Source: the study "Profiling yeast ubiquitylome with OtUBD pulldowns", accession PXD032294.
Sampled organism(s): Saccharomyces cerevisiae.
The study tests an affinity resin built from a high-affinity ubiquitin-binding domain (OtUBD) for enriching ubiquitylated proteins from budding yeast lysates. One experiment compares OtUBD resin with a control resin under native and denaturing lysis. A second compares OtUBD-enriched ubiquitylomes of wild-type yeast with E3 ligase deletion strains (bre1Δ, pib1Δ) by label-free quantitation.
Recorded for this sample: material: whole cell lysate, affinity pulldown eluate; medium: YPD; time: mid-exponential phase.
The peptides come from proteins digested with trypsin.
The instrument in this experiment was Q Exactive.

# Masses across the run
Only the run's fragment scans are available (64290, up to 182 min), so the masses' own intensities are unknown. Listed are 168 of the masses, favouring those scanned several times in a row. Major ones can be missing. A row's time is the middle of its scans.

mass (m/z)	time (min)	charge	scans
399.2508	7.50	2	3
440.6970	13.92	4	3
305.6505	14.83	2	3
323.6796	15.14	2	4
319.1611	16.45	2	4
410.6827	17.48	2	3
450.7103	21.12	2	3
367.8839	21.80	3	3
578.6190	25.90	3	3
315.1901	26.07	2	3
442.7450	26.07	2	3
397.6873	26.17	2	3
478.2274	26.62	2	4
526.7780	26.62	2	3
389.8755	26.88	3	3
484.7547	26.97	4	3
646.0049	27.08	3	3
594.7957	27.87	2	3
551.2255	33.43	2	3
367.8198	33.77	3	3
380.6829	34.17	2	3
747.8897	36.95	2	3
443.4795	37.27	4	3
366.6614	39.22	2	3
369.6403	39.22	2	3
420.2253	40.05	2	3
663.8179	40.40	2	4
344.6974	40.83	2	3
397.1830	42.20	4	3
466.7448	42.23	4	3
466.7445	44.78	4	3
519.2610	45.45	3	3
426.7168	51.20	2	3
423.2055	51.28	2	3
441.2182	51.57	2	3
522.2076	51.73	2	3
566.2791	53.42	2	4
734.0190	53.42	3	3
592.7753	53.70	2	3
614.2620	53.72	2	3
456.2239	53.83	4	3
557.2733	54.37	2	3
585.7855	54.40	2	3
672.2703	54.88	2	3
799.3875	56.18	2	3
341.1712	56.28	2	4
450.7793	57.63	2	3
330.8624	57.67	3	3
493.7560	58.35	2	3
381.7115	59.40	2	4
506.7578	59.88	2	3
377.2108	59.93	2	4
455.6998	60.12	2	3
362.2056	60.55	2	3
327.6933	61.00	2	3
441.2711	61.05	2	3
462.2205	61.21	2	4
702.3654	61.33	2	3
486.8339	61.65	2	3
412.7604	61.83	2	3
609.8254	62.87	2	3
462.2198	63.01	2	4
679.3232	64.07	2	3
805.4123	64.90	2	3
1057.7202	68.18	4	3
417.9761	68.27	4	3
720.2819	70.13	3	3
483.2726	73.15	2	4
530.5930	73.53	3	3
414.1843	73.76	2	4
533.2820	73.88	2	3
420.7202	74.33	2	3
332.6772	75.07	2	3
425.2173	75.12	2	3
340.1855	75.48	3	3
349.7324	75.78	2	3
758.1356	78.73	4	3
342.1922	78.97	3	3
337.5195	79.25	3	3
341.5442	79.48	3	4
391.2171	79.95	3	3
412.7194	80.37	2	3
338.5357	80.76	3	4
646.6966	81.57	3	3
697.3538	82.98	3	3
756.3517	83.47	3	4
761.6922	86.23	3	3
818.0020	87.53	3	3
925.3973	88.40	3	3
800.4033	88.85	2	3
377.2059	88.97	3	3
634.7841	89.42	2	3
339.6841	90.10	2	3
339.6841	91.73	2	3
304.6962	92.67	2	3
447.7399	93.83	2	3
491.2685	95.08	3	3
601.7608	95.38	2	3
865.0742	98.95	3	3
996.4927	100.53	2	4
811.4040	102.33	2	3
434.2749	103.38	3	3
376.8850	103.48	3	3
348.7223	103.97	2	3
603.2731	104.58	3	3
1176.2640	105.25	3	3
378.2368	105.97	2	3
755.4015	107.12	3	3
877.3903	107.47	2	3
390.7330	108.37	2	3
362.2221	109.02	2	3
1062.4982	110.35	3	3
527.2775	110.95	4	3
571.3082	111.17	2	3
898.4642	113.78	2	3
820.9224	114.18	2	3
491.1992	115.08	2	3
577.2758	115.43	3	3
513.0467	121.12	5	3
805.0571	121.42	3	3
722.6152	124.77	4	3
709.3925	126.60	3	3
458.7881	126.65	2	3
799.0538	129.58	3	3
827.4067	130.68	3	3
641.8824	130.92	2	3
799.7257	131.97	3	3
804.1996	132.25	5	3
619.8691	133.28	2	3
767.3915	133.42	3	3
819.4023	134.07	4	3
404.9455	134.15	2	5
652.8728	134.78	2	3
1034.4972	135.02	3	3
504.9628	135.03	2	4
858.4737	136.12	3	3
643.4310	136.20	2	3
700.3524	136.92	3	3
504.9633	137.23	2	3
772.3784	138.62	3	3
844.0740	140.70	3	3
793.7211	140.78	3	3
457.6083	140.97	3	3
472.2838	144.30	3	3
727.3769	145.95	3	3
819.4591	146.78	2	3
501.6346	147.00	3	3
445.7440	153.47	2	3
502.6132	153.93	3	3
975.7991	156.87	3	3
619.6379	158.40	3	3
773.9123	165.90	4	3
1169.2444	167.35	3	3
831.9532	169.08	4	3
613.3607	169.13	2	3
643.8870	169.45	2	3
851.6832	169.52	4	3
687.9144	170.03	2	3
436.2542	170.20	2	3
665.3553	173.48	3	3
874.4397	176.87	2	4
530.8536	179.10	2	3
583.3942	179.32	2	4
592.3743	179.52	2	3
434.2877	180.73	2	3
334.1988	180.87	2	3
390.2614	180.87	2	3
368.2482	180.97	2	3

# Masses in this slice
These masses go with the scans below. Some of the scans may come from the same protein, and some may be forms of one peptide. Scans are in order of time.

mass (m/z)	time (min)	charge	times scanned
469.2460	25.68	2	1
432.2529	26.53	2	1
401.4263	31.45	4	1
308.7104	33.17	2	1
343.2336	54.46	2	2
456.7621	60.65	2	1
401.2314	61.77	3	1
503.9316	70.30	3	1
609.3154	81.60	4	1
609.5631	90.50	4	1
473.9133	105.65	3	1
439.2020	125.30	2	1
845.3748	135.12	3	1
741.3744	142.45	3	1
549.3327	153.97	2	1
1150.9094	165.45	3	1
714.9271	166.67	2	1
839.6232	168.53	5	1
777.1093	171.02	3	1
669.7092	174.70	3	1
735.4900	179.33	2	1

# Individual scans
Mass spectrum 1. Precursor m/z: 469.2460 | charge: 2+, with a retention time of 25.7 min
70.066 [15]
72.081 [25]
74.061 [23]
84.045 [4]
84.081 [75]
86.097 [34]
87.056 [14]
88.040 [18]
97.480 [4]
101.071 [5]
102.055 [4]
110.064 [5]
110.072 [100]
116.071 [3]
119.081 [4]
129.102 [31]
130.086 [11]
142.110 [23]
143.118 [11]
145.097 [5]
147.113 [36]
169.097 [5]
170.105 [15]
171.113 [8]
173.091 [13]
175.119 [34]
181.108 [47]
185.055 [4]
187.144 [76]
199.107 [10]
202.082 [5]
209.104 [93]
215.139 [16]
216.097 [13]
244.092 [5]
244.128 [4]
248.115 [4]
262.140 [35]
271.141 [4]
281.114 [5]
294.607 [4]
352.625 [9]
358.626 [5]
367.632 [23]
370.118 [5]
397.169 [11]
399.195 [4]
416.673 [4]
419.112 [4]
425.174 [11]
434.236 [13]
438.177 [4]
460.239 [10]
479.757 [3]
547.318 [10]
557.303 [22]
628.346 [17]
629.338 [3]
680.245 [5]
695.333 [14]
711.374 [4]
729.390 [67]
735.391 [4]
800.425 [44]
Fragment ions: 70.066 imm. P | 72.081 imm. V | 74.061 imm. T | 88.040 imm. D | 110.072 imm. H | 143.118 internal AV-CO | 145.097 internal AT-CO | 169.097 internal AP | 171.113 internal AV | 173.091 internal AT | 175.119 y1 | 181.108 a2 | 209.104 b2 | 244.128 internal ATA | 460.239 precursor-H2O²⁺ | 557.303 y5 | 628.346 y6 | 711.374 y7-H2O | 729.390 y7 | 800.425 y8
Call: HATAPAVDR, probability 99%
From: Protein SNA3 (SNA3, P14359)

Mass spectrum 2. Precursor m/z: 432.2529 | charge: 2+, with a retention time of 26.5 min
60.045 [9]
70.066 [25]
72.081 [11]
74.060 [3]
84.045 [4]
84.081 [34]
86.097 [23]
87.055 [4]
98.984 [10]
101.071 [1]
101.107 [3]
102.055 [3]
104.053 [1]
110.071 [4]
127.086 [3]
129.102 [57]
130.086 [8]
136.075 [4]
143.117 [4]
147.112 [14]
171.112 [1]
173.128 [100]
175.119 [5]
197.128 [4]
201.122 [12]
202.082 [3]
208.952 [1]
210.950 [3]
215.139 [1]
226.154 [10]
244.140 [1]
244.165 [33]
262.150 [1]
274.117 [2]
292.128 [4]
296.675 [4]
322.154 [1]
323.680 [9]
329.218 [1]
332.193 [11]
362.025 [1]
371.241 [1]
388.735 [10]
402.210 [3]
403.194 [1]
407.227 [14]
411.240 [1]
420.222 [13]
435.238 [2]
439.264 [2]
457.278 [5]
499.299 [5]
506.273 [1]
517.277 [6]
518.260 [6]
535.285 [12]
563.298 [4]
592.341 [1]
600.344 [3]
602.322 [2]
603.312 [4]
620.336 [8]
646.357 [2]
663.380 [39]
Fragment ions: 60.045 a1 | 70.066 imm. P | 84.045 imm. Q-NH3 | 84.081 imm. K-NH3 | 86.097 imm. L/I | 101.071 imm. Q | 101.107 imm. K | 129.102 y1-H2O | 130.086 y1-NH3 | 136.075 imm. Y | 147.112 y1 | 173.128 a2 | 201.122 b2 | 226.154 y2-H2O | 244.165 y2 | 292.128 internal QY | 323.680 y5-NH3²⁺ | 329.218 b3 | 332.193 y5²⁺ | 388.735 y6²⁺ | 407.227 y3 | 420.222 internal KQY | 439.264 b4-H2O | 457.278 b4 | 517.277 y4-H2O | 518.260 y4-NH3 | 535.285 y4 | 592.341 a5 | 602.322 b5-H2O | 603.312 b5-NH3 | 620.336 b5 | 646.357 y5-NH3 | 663.380 y5
Call: SLKQYPK, probability 99%
From: Plasma membrane ATPase 1 (PMA1, P05030)

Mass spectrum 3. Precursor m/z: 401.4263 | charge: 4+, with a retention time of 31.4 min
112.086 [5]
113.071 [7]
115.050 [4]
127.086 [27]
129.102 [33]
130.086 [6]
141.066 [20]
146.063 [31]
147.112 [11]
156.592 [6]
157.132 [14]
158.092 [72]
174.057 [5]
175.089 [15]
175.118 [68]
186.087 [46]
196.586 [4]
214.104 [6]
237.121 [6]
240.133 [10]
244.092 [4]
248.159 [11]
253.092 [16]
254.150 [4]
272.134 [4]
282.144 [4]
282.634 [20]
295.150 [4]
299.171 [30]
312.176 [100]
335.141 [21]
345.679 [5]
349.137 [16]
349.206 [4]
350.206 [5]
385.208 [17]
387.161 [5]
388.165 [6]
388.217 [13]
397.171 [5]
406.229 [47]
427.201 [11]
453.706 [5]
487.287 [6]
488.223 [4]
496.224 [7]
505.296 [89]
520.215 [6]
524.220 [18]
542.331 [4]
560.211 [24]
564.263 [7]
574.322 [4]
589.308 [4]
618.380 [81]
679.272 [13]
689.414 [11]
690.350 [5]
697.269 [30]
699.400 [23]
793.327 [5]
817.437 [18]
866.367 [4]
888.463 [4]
Fragment ions: 112.086 imm. R-NH3 | 146.063 a1 | 156.592 y2²⁺ | 158.092 y1-NH3 | 174.057 b1 | 175.118 y1 | 214.104 y3²⁺ | 282.634 y4²⁺ | 295.150 y2-NH3 | 312.176 y2 | 349.137 b5²⁺ | 387.161 internal DRD | 388.165 y6-H2O²⁺ | 397.171 y6²⁺ | 427.201 y3 | 453.706 y7²⁺ | 520.215 b8²⁺ | 524.220 internal DRDH | 560.211 b4 | 564.263 y4 | 697.269 b5 | 793.327 y6
Call: (+42.01)-MDRDHINDHDHR, probability 99%
From: Protein SNA3 (SNA3, P14359)

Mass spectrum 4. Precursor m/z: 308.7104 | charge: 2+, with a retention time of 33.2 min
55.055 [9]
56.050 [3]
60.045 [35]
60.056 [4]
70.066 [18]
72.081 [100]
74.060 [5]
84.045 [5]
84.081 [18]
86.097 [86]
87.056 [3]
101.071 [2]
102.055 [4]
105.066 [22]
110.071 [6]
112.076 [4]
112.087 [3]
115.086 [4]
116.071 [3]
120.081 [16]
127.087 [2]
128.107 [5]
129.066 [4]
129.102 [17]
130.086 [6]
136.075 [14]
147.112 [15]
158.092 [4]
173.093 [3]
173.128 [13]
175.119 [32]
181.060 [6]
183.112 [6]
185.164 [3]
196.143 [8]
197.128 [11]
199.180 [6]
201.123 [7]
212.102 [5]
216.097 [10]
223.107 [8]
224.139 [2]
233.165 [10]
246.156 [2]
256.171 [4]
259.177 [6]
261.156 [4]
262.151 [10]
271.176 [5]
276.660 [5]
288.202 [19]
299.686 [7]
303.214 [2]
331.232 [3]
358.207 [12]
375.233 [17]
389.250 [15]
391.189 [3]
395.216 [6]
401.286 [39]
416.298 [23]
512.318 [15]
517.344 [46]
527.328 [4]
Fragment ions: none made
Call: no peptide assigned

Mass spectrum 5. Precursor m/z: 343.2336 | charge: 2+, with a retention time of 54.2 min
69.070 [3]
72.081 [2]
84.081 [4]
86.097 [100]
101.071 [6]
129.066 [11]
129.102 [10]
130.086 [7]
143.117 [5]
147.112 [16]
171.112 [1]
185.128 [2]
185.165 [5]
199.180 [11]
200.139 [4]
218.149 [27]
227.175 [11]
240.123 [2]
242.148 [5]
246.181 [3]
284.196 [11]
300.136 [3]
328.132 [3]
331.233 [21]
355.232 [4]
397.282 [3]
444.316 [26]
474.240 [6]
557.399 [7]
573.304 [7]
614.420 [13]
Fragment ions: 84.081 imm. K-NH3 | 86.097 imm. L/I | 101.071 a2 | 129.066 b2 | 129.102 y1-H2O | 130.086 y1-NH3 | 143.117 internal GI-CO | 147.112 y1 | 171.112 internal GI | 185.128 internal IA | 199.180 internal II-CO | 200.139 y2-H2O | 218.149 y2 | 227.175 internal II | 242.148 b3 | 284.196 internal GII | 331.233 y3 | 355.232 b4 | 397.282 internal GIII | 444.316 y4 | 557.399 y5 | 614.420 y6
Call: AGIIIAK, probability 99%
From: Small ribosomal subunit protein uS5 (RPS2, P25443)

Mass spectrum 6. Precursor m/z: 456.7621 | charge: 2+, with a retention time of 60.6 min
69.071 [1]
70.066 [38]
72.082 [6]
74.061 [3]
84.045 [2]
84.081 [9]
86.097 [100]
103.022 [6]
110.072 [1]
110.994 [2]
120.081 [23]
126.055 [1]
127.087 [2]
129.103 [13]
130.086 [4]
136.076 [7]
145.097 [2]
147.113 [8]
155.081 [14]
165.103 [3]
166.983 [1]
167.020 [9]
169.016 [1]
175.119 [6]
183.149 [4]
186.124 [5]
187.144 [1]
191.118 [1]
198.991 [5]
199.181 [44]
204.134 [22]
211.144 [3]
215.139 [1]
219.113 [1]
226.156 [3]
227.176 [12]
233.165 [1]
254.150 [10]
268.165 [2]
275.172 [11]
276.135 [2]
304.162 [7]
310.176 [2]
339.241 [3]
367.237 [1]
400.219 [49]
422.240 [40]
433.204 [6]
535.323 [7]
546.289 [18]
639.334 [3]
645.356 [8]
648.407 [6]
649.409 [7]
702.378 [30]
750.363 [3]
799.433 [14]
Fragment ions: 70.066 imm. P | 72.082 imm. V | 84.045 imm. E-H2O | 86.097 imm. L/I | 127.087 internal PG-CO | 155.081 internal PG | 175.119 y1 | 183.149 a2 | 211.144 b2 | 254.150 internal PGV | 268.165 b3 | 304.162 y2 | 339.241 a4 | 367.237 b4 | 400.219 y7²⁺ | 433.204 y3 | 546.289 y4 | 645.356 y5 | 702.378 y6 | 799.433 y7
Call: IPGVIEER, probability 99%
From: Nucleoporin NIC96 (NIC96, P34077)

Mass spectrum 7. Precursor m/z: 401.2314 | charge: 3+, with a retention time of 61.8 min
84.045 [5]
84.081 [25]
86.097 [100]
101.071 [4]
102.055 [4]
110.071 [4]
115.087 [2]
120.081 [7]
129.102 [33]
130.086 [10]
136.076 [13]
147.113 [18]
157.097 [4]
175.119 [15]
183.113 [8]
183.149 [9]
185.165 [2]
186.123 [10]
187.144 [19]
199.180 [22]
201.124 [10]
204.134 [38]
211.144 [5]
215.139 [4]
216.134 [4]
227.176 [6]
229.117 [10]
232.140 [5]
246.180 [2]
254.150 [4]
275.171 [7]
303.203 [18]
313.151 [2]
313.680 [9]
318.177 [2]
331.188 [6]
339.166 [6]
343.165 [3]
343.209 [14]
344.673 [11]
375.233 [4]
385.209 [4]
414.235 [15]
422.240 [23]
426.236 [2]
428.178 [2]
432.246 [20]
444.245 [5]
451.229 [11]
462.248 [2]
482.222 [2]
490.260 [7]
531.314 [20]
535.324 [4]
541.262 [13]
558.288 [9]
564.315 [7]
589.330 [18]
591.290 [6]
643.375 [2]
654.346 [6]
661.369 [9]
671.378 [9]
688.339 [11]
Fragment ions: 84.045 imm. E-H2O | 84.081 imm. K-NH3 | 86.097 imm. L/I | 102.055 imm. E | 129.102 y1-H2O | 130.086 y1-NH3 | 147.113 y1 | 157.097 internal VG | 186.123 y2-H2O | 201.124 internal DI-CO | 204.134 y2 | 216.134 b2 | 229.117 internal DI | 303.203 y3 | 313.151 b3-H2O | 385.209 internal VEVG | 414.235 y4-H2O | 426.236 b4-H2O | 432.246 y4 | 444.245 b4 | 531.314 y5 | 541.262 b5-NH3 | 558.288 b5 | 643.375 a6 | 654.346 b6-NH3 | 671.378 b6
Call: SKDINIVEVGK, probability 99%
From: Nucleoporin NIC96 (NIC96, P34077)

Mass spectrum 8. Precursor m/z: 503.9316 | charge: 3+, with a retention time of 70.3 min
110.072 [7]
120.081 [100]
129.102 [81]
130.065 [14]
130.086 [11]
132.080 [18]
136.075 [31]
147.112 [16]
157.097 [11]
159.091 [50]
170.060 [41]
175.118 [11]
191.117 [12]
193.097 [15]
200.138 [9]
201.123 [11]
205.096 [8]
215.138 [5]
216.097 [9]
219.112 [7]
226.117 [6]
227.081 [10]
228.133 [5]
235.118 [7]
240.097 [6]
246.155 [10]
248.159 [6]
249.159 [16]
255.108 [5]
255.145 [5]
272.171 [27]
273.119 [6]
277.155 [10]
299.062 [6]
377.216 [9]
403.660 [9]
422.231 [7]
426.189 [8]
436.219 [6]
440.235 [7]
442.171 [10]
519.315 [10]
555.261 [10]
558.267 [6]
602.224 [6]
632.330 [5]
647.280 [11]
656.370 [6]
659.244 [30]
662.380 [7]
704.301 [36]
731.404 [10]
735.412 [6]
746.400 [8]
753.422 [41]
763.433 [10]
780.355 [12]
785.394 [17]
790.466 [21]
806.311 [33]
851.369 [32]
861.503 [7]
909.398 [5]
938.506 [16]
Fragment ions: 110.072 imm. H | 129.102 y1-H2O | 130.086 y1-NH3 | 147.112 y1 | 159.091 imm. W | 248.159 y2 | 377.216 y7²⁺ | 442.171 b4-NH3 | 519.315 y5 | 656.370 y6 | 735.412 y7-H2O | 753.422 y7 | 938.506 y9
Call: WGTNLGQPHSLATK, probability 90%
From: Small ribosomal subunit protein uS5 (RPS2, P25443)

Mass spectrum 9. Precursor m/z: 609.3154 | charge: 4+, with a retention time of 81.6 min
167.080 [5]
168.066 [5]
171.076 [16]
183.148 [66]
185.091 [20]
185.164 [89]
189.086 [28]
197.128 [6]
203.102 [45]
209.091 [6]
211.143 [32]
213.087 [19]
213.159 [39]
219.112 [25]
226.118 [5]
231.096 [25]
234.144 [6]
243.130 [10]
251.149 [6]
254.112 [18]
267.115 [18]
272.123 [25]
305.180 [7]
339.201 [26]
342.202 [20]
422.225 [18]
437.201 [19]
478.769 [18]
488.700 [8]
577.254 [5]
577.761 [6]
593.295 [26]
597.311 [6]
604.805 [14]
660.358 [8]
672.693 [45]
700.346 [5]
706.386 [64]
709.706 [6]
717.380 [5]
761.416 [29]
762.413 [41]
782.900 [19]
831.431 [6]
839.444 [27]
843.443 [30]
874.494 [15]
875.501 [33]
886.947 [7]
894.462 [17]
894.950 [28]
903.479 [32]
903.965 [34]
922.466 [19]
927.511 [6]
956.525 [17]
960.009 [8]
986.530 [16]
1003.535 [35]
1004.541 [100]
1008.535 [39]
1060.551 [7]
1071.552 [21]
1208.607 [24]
Fragment ions: 171.076 b2-H2O | 189.086 b2 | 272.123 b3-H2O | 339.201 internal PIQ | 422.225 y7²⁺ | 437.201 y4 | 478.769 y8²⁺ | 593.295 y5 | 604.805 y10²⁺ | 672.693 y17³⁺ | 706.386 y6 | 782.900 y13²⁺ | 839.444 y14²⁺ | 843.443 y7 | 894.462 y15-H2O²⁺ | 894.950 y15-NH3²⁺ | 956.525 y8 | 960.009 y16²⁺ | 1008.535 y17²⁺ | 1071.552 y9 | 1208.607 y10
Call: STTEPIQLNNKHDLHLRPGTY, probability 99%
From: Transposon Ty1-DR6 Gag polyprotein (TY1A-DR6, P0CX70) (or a close relative)
Likely also present: VIELTQNLASK/2 at m/z 608.35, with 213.159 b2 | 234.144 y2 | 305.180 y3 | 342.202 b3 | 761.416 y7 | 874.494 y8 | 1003.535 y9

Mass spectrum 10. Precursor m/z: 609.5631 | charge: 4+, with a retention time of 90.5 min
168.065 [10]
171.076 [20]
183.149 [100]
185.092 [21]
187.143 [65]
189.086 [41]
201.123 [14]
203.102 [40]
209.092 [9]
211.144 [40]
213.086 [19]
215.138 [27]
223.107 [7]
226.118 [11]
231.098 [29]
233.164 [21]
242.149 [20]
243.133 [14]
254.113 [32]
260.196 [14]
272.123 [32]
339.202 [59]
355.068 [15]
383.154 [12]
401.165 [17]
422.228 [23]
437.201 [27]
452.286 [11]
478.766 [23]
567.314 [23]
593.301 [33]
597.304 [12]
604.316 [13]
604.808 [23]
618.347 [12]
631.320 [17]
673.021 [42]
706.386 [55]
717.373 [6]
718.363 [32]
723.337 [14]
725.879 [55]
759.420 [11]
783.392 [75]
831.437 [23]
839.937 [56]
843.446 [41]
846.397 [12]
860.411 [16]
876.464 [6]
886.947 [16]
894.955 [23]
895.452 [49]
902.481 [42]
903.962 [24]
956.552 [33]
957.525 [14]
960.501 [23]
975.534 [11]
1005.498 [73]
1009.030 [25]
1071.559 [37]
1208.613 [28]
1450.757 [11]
Compared with scan 9, the neutral mass is about 0.99 Da heavier. Recurring here: scan 9's y5, y6, y7, y7²⁺, y8²⁺, y9, y10 and y10²⁺. Moved by the same mass, divided by the ion's charge: that scan's y13²⁺ to 783.392, y14²⁺ to 839.937, y16²⁺ to 960.501, y17²⁺ to 1009.030, y17³⁺ to 673.021.
Fragment ions: 171.076 b2-H2O | 183.149 internal PI-CO | 185.092 internal TT-H2O | 189.086 b2 | 203.102 internal TT | 211.144 internal PI | 213.086 internal TE-H2O | 231.098 internal TE | 242.149 internal IQ | 272.123 b3-H2O | 339.202 internal PIQ | 401.165 b4-H2O | 422.228 y7²⁺ | 437.201 y4 | 452.286 internal PIQL | 478.766 y8²⁺ | 567.314 internal PIQLN(+0.98) | 593.301 y5 | 604.808 y10²⁺ | 673.021 y17³⁺ | 706.386 y6 | 717.373 y12-NH3²⁺ | 718.363 b19³⁺ | 725.879 y12²⁺ | 783.392 y13²⁺ | 839.937 y14²⁺ | 843.446 y7 | 894.955 y15-H2O²⁺ | 895.452 y15-NH3²⁺ | 903.962 y15²⁺ | 960.501 y16²⁺ | 1009.030 y17²⁺ | 1071.559 y9 | 1208.613 y10 | 1450.757 y12
Call: STTEPIQLN(+0.98)NKHDLHLRPGTY, probability 95%
From: Transposon Ty1-DR6 Gag polyprotein (TY1A-DR6, P0CX70) (or a close relative)

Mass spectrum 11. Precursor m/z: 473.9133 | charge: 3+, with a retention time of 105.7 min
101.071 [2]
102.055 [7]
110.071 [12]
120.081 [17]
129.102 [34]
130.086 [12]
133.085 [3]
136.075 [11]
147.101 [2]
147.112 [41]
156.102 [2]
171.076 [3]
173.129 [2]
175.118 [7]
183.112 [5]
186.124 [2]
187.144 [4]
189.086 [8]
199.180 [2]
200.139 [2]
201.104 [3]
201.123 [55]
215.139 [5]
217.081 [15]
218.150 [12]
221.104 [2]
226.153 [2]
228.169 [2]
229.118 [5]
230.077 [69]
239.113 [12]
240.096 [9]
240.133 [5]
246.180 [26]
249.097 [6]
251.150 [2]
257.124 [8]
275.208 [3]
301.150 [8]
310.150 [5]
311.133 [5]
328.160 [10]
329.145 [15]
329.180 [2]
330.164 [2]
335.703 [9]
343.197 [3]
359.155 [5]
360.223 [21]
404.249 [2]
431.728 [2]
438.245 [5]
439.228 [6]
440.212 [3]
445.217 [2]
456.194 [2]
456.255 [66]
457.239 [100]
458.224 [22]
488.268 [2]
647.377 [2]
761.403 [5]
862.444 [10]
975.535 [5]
Fragment ions: 102.055 imm. E | 129.102 y1-H2O | 130.086 y1-NH3 | 147.112 y1 | 201.123 a2 | 229.118 b2 | 275.208 y2 | 404.249 y3 | 431.728 y7²⁺ | 488.268 y8²⁺ | 761.403 y6 | 862.444 y7 | 975.535 y8
Call: DLSEITDEIEKK, probability 99%
From: Outer spore wall assembly protein SHE10 (SHE10, P53075)

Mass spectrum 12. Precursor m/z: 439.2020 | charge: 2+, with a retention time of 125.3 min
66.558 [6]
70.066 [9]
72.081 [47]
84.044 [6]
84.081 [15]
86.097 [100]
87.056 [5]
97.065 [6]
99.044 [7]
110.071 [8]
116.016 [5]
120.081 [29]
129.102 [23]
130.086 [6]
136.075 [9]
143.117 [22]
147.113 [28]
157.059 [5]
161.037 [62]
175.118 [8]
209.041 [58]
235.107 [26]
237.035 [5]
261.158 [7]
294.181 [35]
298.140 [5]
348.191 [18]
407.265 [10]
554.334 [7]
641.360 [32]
Fragment ions: 84.081 imm. K-NH3 | 86.097 imm. L/I | 120.081 imm. F | 129.102 y1-H2O | 130.086 y1-NH3 | 147.113 y1 | 209.041 a2 | 235.107 internal SF | 237.035 b2 | 261.158 internal FL | 294.181 y2 | 348.191 internal SFL | 407.265 y3 | 554.334 y4 | 641.360 y5
Call: SC(+45.99)SFLFK, probability 99%
From: DNA damage response protein kinase DUN1 (DUN1, P39009)

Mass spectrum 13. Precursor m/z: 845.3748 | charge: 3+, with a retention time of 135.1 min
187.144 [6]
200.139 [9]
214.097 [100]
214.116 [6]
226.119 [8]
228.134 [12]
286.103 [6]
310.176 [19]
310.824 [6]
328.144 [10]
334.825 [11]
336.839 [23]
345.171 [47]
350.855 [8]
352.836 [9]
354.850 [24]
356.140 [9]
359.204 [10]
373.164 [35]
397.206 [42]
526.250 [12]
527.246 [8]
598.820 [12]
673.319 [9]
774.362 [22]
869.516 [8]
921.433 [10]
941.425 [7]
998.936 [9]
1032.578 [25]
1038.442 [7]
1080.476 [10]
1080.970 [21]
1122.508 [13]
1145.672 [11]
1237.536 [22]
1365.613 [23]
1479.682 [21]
Fragment ions: 214.116 internal VN | 310.176 y2 | 345.171 a2 | 373.164 b2 | 397.206 y3 | 526.250 y4 | 673.319 y5 | 774.362 y6 | 921.433 y7 | 941.425 y16²⁺ | 998.936 y17²⁺ | 1080.476 y18²⁺ | 1080.970 y18²⁺ M+1 | 1122.508 y9 | 1237.536 y10 | 1365.613 y11 | 1479.682 y12
Call: WWYDSTDVNKDSNFTFESYK as its M+2 isotope, probability 99%
From: Golgi apparatus membrane protein TVP23 (TVP23, P38962)

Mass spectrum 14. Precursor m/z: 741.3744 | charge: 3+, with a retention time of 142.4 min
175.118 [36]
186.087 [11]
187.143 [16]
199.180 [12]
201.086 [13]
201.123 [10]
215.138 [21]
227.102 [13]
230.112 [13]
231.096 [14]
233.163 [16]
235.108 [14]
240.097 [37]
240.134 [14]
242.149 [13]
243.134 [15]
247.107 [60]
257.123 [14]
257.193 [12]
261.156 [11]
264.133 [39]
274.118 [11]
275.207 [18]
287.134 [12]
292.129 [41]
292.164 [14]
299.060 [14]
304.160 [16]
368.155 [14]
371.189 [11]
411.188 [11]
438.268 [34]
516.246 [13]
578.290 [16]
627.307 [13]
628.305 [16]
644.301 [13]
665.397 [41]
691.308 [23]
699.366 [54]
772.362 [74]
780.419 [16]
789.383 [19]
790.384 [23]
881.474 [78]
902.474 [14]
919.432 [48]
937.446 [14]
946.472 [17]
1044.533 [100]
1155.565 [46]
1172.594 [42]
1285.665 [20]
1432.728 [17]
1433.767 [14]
Fragment ions: 215.138 internal LE-CO | 242.149 internal LQ | 243.134 internal LE | 257.123 internal QQ | 264.133 a2 | 274.118 b2-H2O | 275.207 y2 | 292.129 b2 | 292.164 internal YK | 371.189 internal LEQ | 438.268 y3 | 516.246 b4-H2O | 578.290 y9-NH3²⁺ | 644.301 b5-H2O | 665.397 y5 | 772.362 b6-H2O | 780.419 y6 | 790.384 b6 | 881.474 y7 | 919.432 b7-H2O | 937.446 b7 | 1044.533 y8 | 1155.565 y9-NH3 | 1172.594 y9 | 1285.665 y10 | 1432.728 y11
Call: QYLEQQFLQYTDNLYKK, probability 99%
From: Nucleoporin NIC96 (NIC96, P34077)

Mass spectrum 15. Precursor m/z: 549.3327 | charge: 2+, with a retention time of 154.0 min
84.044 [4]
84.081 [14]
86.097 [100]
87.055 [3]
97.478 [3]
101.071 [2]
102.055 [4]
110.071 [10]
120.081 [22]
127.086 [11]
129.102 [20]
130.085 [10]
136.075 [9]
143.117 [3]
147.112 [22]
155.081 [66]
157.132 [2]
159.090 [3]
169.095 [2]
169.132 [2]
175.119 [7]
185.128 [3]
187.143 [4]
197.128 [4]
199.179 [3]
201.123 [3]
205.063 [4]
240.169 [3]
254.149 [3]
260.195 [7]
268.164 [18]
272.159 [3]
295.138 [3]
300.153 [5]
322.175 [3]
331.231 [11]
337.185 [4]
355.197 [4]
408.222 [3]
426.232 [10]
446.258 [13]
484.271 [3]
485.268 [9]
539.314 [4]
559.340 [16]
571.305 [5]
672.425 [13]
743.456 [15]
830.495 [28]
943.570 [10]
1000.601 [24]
Fragment ions: 84.081 imm. K-NH3 | 86.097 imm. L/I | 127.086 a2 | 129.102 y1-H2O | 130.085 y1-NH3 | 147.112 y1 | 155.081 b2 | 157.132 internal AI-CO | 185.128 internal AI | 201.123 internal LS | 240.169 a3 | 254.149 internal LSA-H2O | 260.195 y2 | 268.164 b3 | 272.159 internal LSA | 300.153 internal IDA | 331.231 y3 | 337.185 b4-H2O | 355.197 b4 | 408.222 b5-H2O | 426.232 b5 | 446.258 y4 | 539.314 b6 | 559.340 y5 | 672.425 y6 | 743.456 y7 | 830.495 y8 | 943.570 y9 | 1000.601 y10
Call: PGLSAIIDALK, probability 99%
From: Plasma membrane ATPase 1 (PMA1, P05030) (or a close relative)

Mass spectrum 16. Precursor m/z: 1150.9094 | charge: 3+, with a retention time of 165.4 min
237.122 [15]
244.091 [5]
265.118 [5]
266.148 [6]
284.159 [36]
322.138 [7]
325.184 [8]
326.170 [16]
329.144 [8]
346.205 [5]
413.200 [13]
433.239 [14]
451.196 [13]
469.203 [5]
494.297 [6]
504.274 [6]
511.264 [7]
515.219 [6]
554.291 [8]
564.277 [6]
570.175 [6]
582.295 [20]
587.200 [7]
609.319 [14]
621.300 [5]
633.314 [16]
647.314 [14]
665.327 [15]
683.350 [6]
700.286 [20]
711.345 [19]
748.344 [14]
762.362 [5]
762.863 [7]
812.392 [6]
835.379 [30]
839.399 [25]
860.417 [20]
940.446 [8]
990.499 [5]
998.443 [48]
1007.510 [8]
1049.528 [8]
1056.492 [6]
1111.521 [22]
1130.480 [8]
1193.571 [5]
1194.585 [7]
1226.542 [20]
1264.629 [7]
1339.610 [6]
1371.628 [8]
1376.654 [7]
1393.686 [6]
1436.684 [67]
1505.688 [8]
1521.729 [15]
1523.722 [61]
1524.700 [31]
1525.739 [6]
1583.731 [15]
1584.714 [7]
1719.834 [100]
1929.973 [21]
Fragment ions: 237.122 a2 | 265.118 b2 | 266.148 internal PVS-H2O | 284.159 internal PVS | 322.138 b3 | 325.184 internal PNL | 326.170 internal PLD | 329.144 internal AEQ | 346.205 y3 | 413.200 internal SPLD | 433.239 y4 | 451.196 b4-H2O | 469.203 b4 | 494.297 internal PLPVS | 504.274 y5 | 511.264 internal PNLW | 515.219 internal WAEQ | 554.291 a5 | 564.277 b5-H2O | 582.295 b5 | 609.319 internal PVSPLD | 633.314 y6 | 665.327 b6-H2O | 683.350 b6 | 711.345 internal PNLWAE | 748.344 y7 | 762.362 y14²⁺ | 762.863 y14²⁺ M+1 | 835.379 y8 | 860.417 y16²⁺ | 990.499 b9-NH3 | 998.443 y9 | 1007.510 b9 | 1111.521 y10 | 1226.542 y11 | 1264.629 b11 | 1376.654 b12-NH3 | 1393.686 b12 | 1436.684 y13 | 1505.688 y14-H2O | 1521.729 b13 | 1523.722 y14 | 1719.834 y16 | 1929.973 y18
Call: TYGFLTPNLWAEQPLPVSPLDIYSDEASAQK, probability 99%
From: Small ribosomal subunit protein uS5 (RPS2, P25443)

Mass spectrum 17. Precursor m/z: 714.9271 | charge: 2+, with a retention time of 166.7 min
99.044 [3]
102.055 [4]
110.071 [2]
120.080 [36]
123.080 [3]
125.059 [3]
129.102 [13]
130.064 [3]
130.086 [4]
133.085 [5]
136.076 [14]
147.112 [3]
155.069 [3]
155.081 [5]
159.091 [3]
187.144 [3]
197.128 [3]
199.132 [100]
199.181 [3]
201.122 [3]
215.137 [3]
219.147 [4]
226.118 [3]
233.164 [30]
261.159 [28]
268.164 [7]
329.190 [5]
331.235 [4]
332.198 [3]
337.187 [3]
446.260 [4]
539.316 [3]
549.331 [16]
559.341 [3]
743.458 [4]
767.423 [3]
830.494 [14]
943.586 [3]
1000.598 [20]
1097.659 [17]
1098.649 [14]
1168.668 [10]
Compared with scan 15, this peptide measures about 331.19 Da heavier. Shared peaks include scan 15's y1, y3, y4, y5, y7, y8, y9 and y10.
Fragment ions: 120.080 imm. F | 129.102 y1-H2O | 130.086 y1-NH3 | 147.112 y1 | 155.081 internal PG | 201.122 internal LS | 226.118 internal APG | 233.164 a2 | 261.159 b2 | 268.164 internal PGL | 331.235 y3 | 332.198 b3 | 446.260 y4 | 539.316 internal PGLSAI | 549.331 y11²⁺ | 559.341 y5 | 743.458 y7 | 830.494 y8 | 943.586 y9 | 1000.598 y10 | 1097.659 y11
Call: FLAPGLSAIIDALK, probability 99%
From: Plasma membrane ATPase 1 (PMA1, P05030) (or a close relative)

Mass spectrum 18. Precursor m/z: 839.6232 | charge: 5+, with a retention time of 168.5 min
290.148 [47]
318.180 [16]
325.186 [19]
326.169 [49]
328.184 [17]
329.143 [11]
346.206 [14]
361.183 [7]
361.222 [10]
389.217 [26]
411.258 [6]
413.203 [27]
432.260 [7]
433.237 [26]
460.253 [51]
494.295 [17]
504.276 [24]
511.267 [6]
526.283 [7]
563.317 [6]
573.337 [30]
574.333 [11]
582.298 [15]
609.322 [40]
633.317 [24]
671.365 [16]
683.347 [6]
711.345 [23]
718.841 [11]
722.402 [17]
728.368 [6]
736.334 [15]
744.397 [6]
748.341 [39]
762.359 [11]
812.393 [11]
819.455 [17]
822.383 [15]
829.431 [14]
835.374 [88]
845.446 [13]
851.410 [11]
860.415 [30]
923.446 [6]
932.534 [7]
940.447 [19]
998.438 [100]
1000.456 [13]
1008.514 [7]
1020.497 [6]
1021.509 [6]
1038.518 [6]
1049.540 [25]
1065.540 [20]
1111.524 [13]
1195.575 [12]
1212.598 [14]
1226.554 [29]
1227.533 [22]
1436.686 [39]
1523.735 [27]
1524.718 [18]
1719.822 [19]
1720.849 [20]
Against scan 16, this peptide measures about 743.37 Da heavier. Shared peaks include scan 16's y8, y9, y10, y11, y13, y14²⁺, y16 and y16²⁺. Moved by the same mass: that scan's b4 to 1212.598 (b12 here).
Fragment ions: 290.148 b3 | 318.180 internal AFV | 325.186 internal PNL | 326.169 internal PLD | 329.143 internal AEQ | 346.206 y3 | 361.222 a4 | 389.217 b4 | 413.203 internal SPLD | 432.260 a5 | 433.237 y4 | 460.253 b5 | 494.295 internal PLPVS | 504.276 y5 | 511.267 internal PNLW | 573.337 b6 | 582.298 internal PNLWA | 609.322 internal PVSPLD | 633.317 y6 | 711.345 internal PNLWAE | 718.841 y13²⁺ | 744.397 b8 | 748.341 y7 | 762.359 y14²⁺ | 835.374 y8 | 845.446 b9 | 851.410 y16-H2O²⁺ | 860.415 y16²⁺ | 998.438 y9 | 1008.514 b10 | 1065.540 b11 | 1111.524 y10 | 1195.575 b12-NH3 | 1212.598 b12 | 1226.554 y11 | 1436.686 y13 | 1719.822 y16
Call: AAFVAIGNTYGFLTPNLWAEQPLPVSPLDIYSDEASAQK, probability 99%
From: Small ribosomal subunit protein uS5 (RPS2, P25443)

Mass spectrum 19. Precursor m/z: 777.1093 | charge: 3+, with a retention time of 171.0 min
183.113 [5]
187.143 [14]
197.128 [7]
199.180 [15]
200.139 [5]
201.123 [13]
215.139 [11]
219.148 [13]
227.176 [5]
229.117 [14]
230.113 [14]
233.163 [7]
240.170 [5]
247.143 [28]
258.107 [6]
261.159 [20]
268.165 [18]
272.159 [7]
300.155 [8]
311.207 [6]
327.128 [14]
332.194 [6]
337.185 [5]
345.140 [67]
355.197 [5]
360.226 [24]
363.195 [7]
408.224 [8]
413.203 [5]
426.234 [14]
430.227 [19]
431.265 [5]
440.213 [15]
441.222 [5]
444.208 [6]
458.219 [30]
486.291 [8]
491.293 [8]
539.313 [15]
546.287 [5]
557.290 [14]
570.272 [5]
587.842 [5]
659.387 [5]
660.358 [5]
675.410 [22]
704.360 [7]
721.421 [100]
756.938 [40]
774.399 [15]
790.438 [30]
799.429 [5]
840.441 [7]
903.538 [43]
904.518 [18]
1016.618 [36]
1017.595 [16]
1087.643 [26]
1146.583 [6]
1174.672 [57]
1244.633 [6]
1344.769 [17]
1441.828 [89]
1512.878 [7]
Fragment ions: 183.113 internal LS-H2O | 199.180 internal II-CO | 201.123 internal LS | 219.148 internal VF-CO | 227.176 internal II | 229.117 internal DI | 230.113 b3 | 233.163 internal FL-CO | 247.143 internal VF | 258.107 internal AAD | 261.159 internal FL | 268.165 internal PGL | 272.159 internal LSA | 300.155 internal ADI | 327.128 b4-H2O | 332.194 internal FLA | 345.140 b4 | 355.197 internal PGLS | 360.226 internal IVF | 363.195 y3 | 426.234 internal PGLSA | 430.227 a5 | 431.265 internal VFLA | 440.213 b5-H2O | 458.219 b5 | 491.293 y4 | 557.290 b6 | 587.842 y11²⁺ | 675.410 y6 | 704.360 b7 | 721.421 y14²⁺ | 756.938 y15²⁺ | 790.438 y7 | 799.429 b8-H2O | 1016.618 y9 | 1087.643 y10 | 1174.672 y11 | 1344.769 y13 | 1441.828 y14 | 1512.878 y15
Call: SAADIVFLAPGLSAIIDALKTSR, probability 99%
From: Plasma membrane ATPase 1 (PMA1, P05030) (or a close relative)

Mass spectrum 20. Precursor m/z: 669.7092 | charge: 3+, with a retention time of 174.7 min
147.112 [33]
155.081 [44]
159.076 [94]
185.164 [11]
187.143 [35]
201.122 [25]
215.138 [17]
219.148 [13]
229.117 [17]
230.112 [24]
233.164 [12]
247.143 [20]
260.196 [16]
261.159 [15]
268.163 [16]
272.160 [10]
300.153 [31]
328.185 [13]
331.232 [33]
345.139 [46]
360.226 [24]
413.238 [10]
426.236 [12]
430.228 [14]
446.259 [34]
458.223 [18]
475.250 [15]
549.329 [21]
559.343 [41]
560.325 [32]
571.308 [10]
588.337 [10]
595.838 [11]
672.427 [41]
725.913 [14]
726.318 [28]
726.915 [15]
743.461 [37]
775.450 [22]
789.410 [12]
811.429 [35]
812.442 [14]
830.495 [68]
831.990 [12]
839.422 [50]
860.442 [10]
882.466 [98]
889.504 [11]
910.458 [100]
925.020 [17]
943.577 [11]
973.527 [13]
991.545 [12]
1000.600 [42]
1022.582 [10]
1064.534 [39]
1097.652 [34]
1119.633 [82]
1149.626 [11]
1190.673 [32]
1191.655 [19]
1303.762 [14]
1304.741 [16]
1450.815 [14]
Fragment ions: none made
Call: unassigned

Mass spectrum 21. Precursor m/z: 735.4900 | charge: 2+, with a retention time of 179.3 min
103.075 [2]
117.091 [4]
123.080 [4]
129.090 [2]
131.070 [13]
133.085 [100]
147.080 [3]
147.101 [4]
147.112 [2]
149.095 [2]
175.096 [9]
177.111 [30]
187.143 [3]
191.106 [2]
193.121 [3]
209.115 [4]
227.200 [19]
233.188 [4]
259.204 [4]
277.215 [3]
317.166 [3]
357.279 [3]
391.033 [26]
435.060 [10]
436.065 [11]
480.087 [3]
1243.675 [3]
Fragment ions: none made
Call: no reliable match

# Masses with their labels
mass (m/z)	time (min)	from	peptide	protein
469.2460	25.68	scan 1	HATAPAVDR	SNA3
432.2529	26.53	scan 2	SLKQYPK	PMA1
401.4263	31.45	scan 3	(+42.01)-MDRDHINDHDHR	SNA3
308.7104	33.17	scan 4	unlabelled	-
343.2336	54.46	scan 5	AGIIIAK	RPS2
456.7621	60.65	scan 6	IPGVIEER	NIC96
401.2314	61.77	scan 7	SKDINIVEVGK	NIC96
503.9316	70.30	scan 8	WGTNLGQPHSLATK	RPS2
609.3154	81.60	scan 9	STTEPIQLNNKHDLHLRPGTY	TY1A-DR6 (or a close relative)
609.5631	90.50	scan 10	STTEPIQLN(+0.98)NKHDLHLRPGTY	TY1A-DR6 (or a close relative)
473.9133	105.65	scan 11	DLSEITDEIEKK	SHE10
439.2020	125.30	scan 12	SC(+45.99)SFLFK	DUN1
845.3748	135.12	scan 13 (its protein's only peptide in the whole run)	WWYDSTDVNKDSNFTFESYK as its M+2 isotope	TVP23 (rests on one peptide)
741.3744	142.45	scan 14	QYLEQQFLQYTDNLYKK	NIC96
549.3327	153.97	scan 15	PGLSAIIDALK	PMA1 (or a close relative)
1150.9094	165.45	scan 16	TYGFLTPNLWAEQPLPVSPLDIYSDEASAQK	RPS2
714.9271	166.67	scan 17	FLAPGLSAIIDALK	PMA1 (or a close relative)
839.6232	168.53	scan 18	AAFVAIGNTYGFLTPNLWAEQPLPVSPLDIYSDEASAQK	RPS2
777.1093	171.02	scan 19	SAADIVFLAPGLSAIIDALKTSR	PMA1 (or a close relative)
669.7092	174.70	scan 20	unlabelled	-
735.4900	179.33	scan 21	unlabelled	-

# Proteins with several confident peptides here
- Scans 1 and 3: 2 peptides of Protein SNA3 (SNA3, P14359). These scans cover residues 1-12 and 84-92 of its 133 residues.
- Scans 2, 15, 17 and 19: 4 peptides of Plasma membrane ATPase 1 (PMA1, P05030). These scans cover residues 429-435 and 660-682 of its 918 residues. 3 of the peptides could also come from a close relative.
- Scans 5, 8, 16 and 18: 4 peptides of Small ribosomal subunit protein uS5 (RPS2, P25443). These scans cover residues 127-133, 144-157 and 213-251 of its 254 residues.
- Scans 6, 7 and 14: 3 peptides of Nucleoporin NIC96 (NIC96, P34077). These scans cover residues 265-292 and 600-607 of its 839 residues.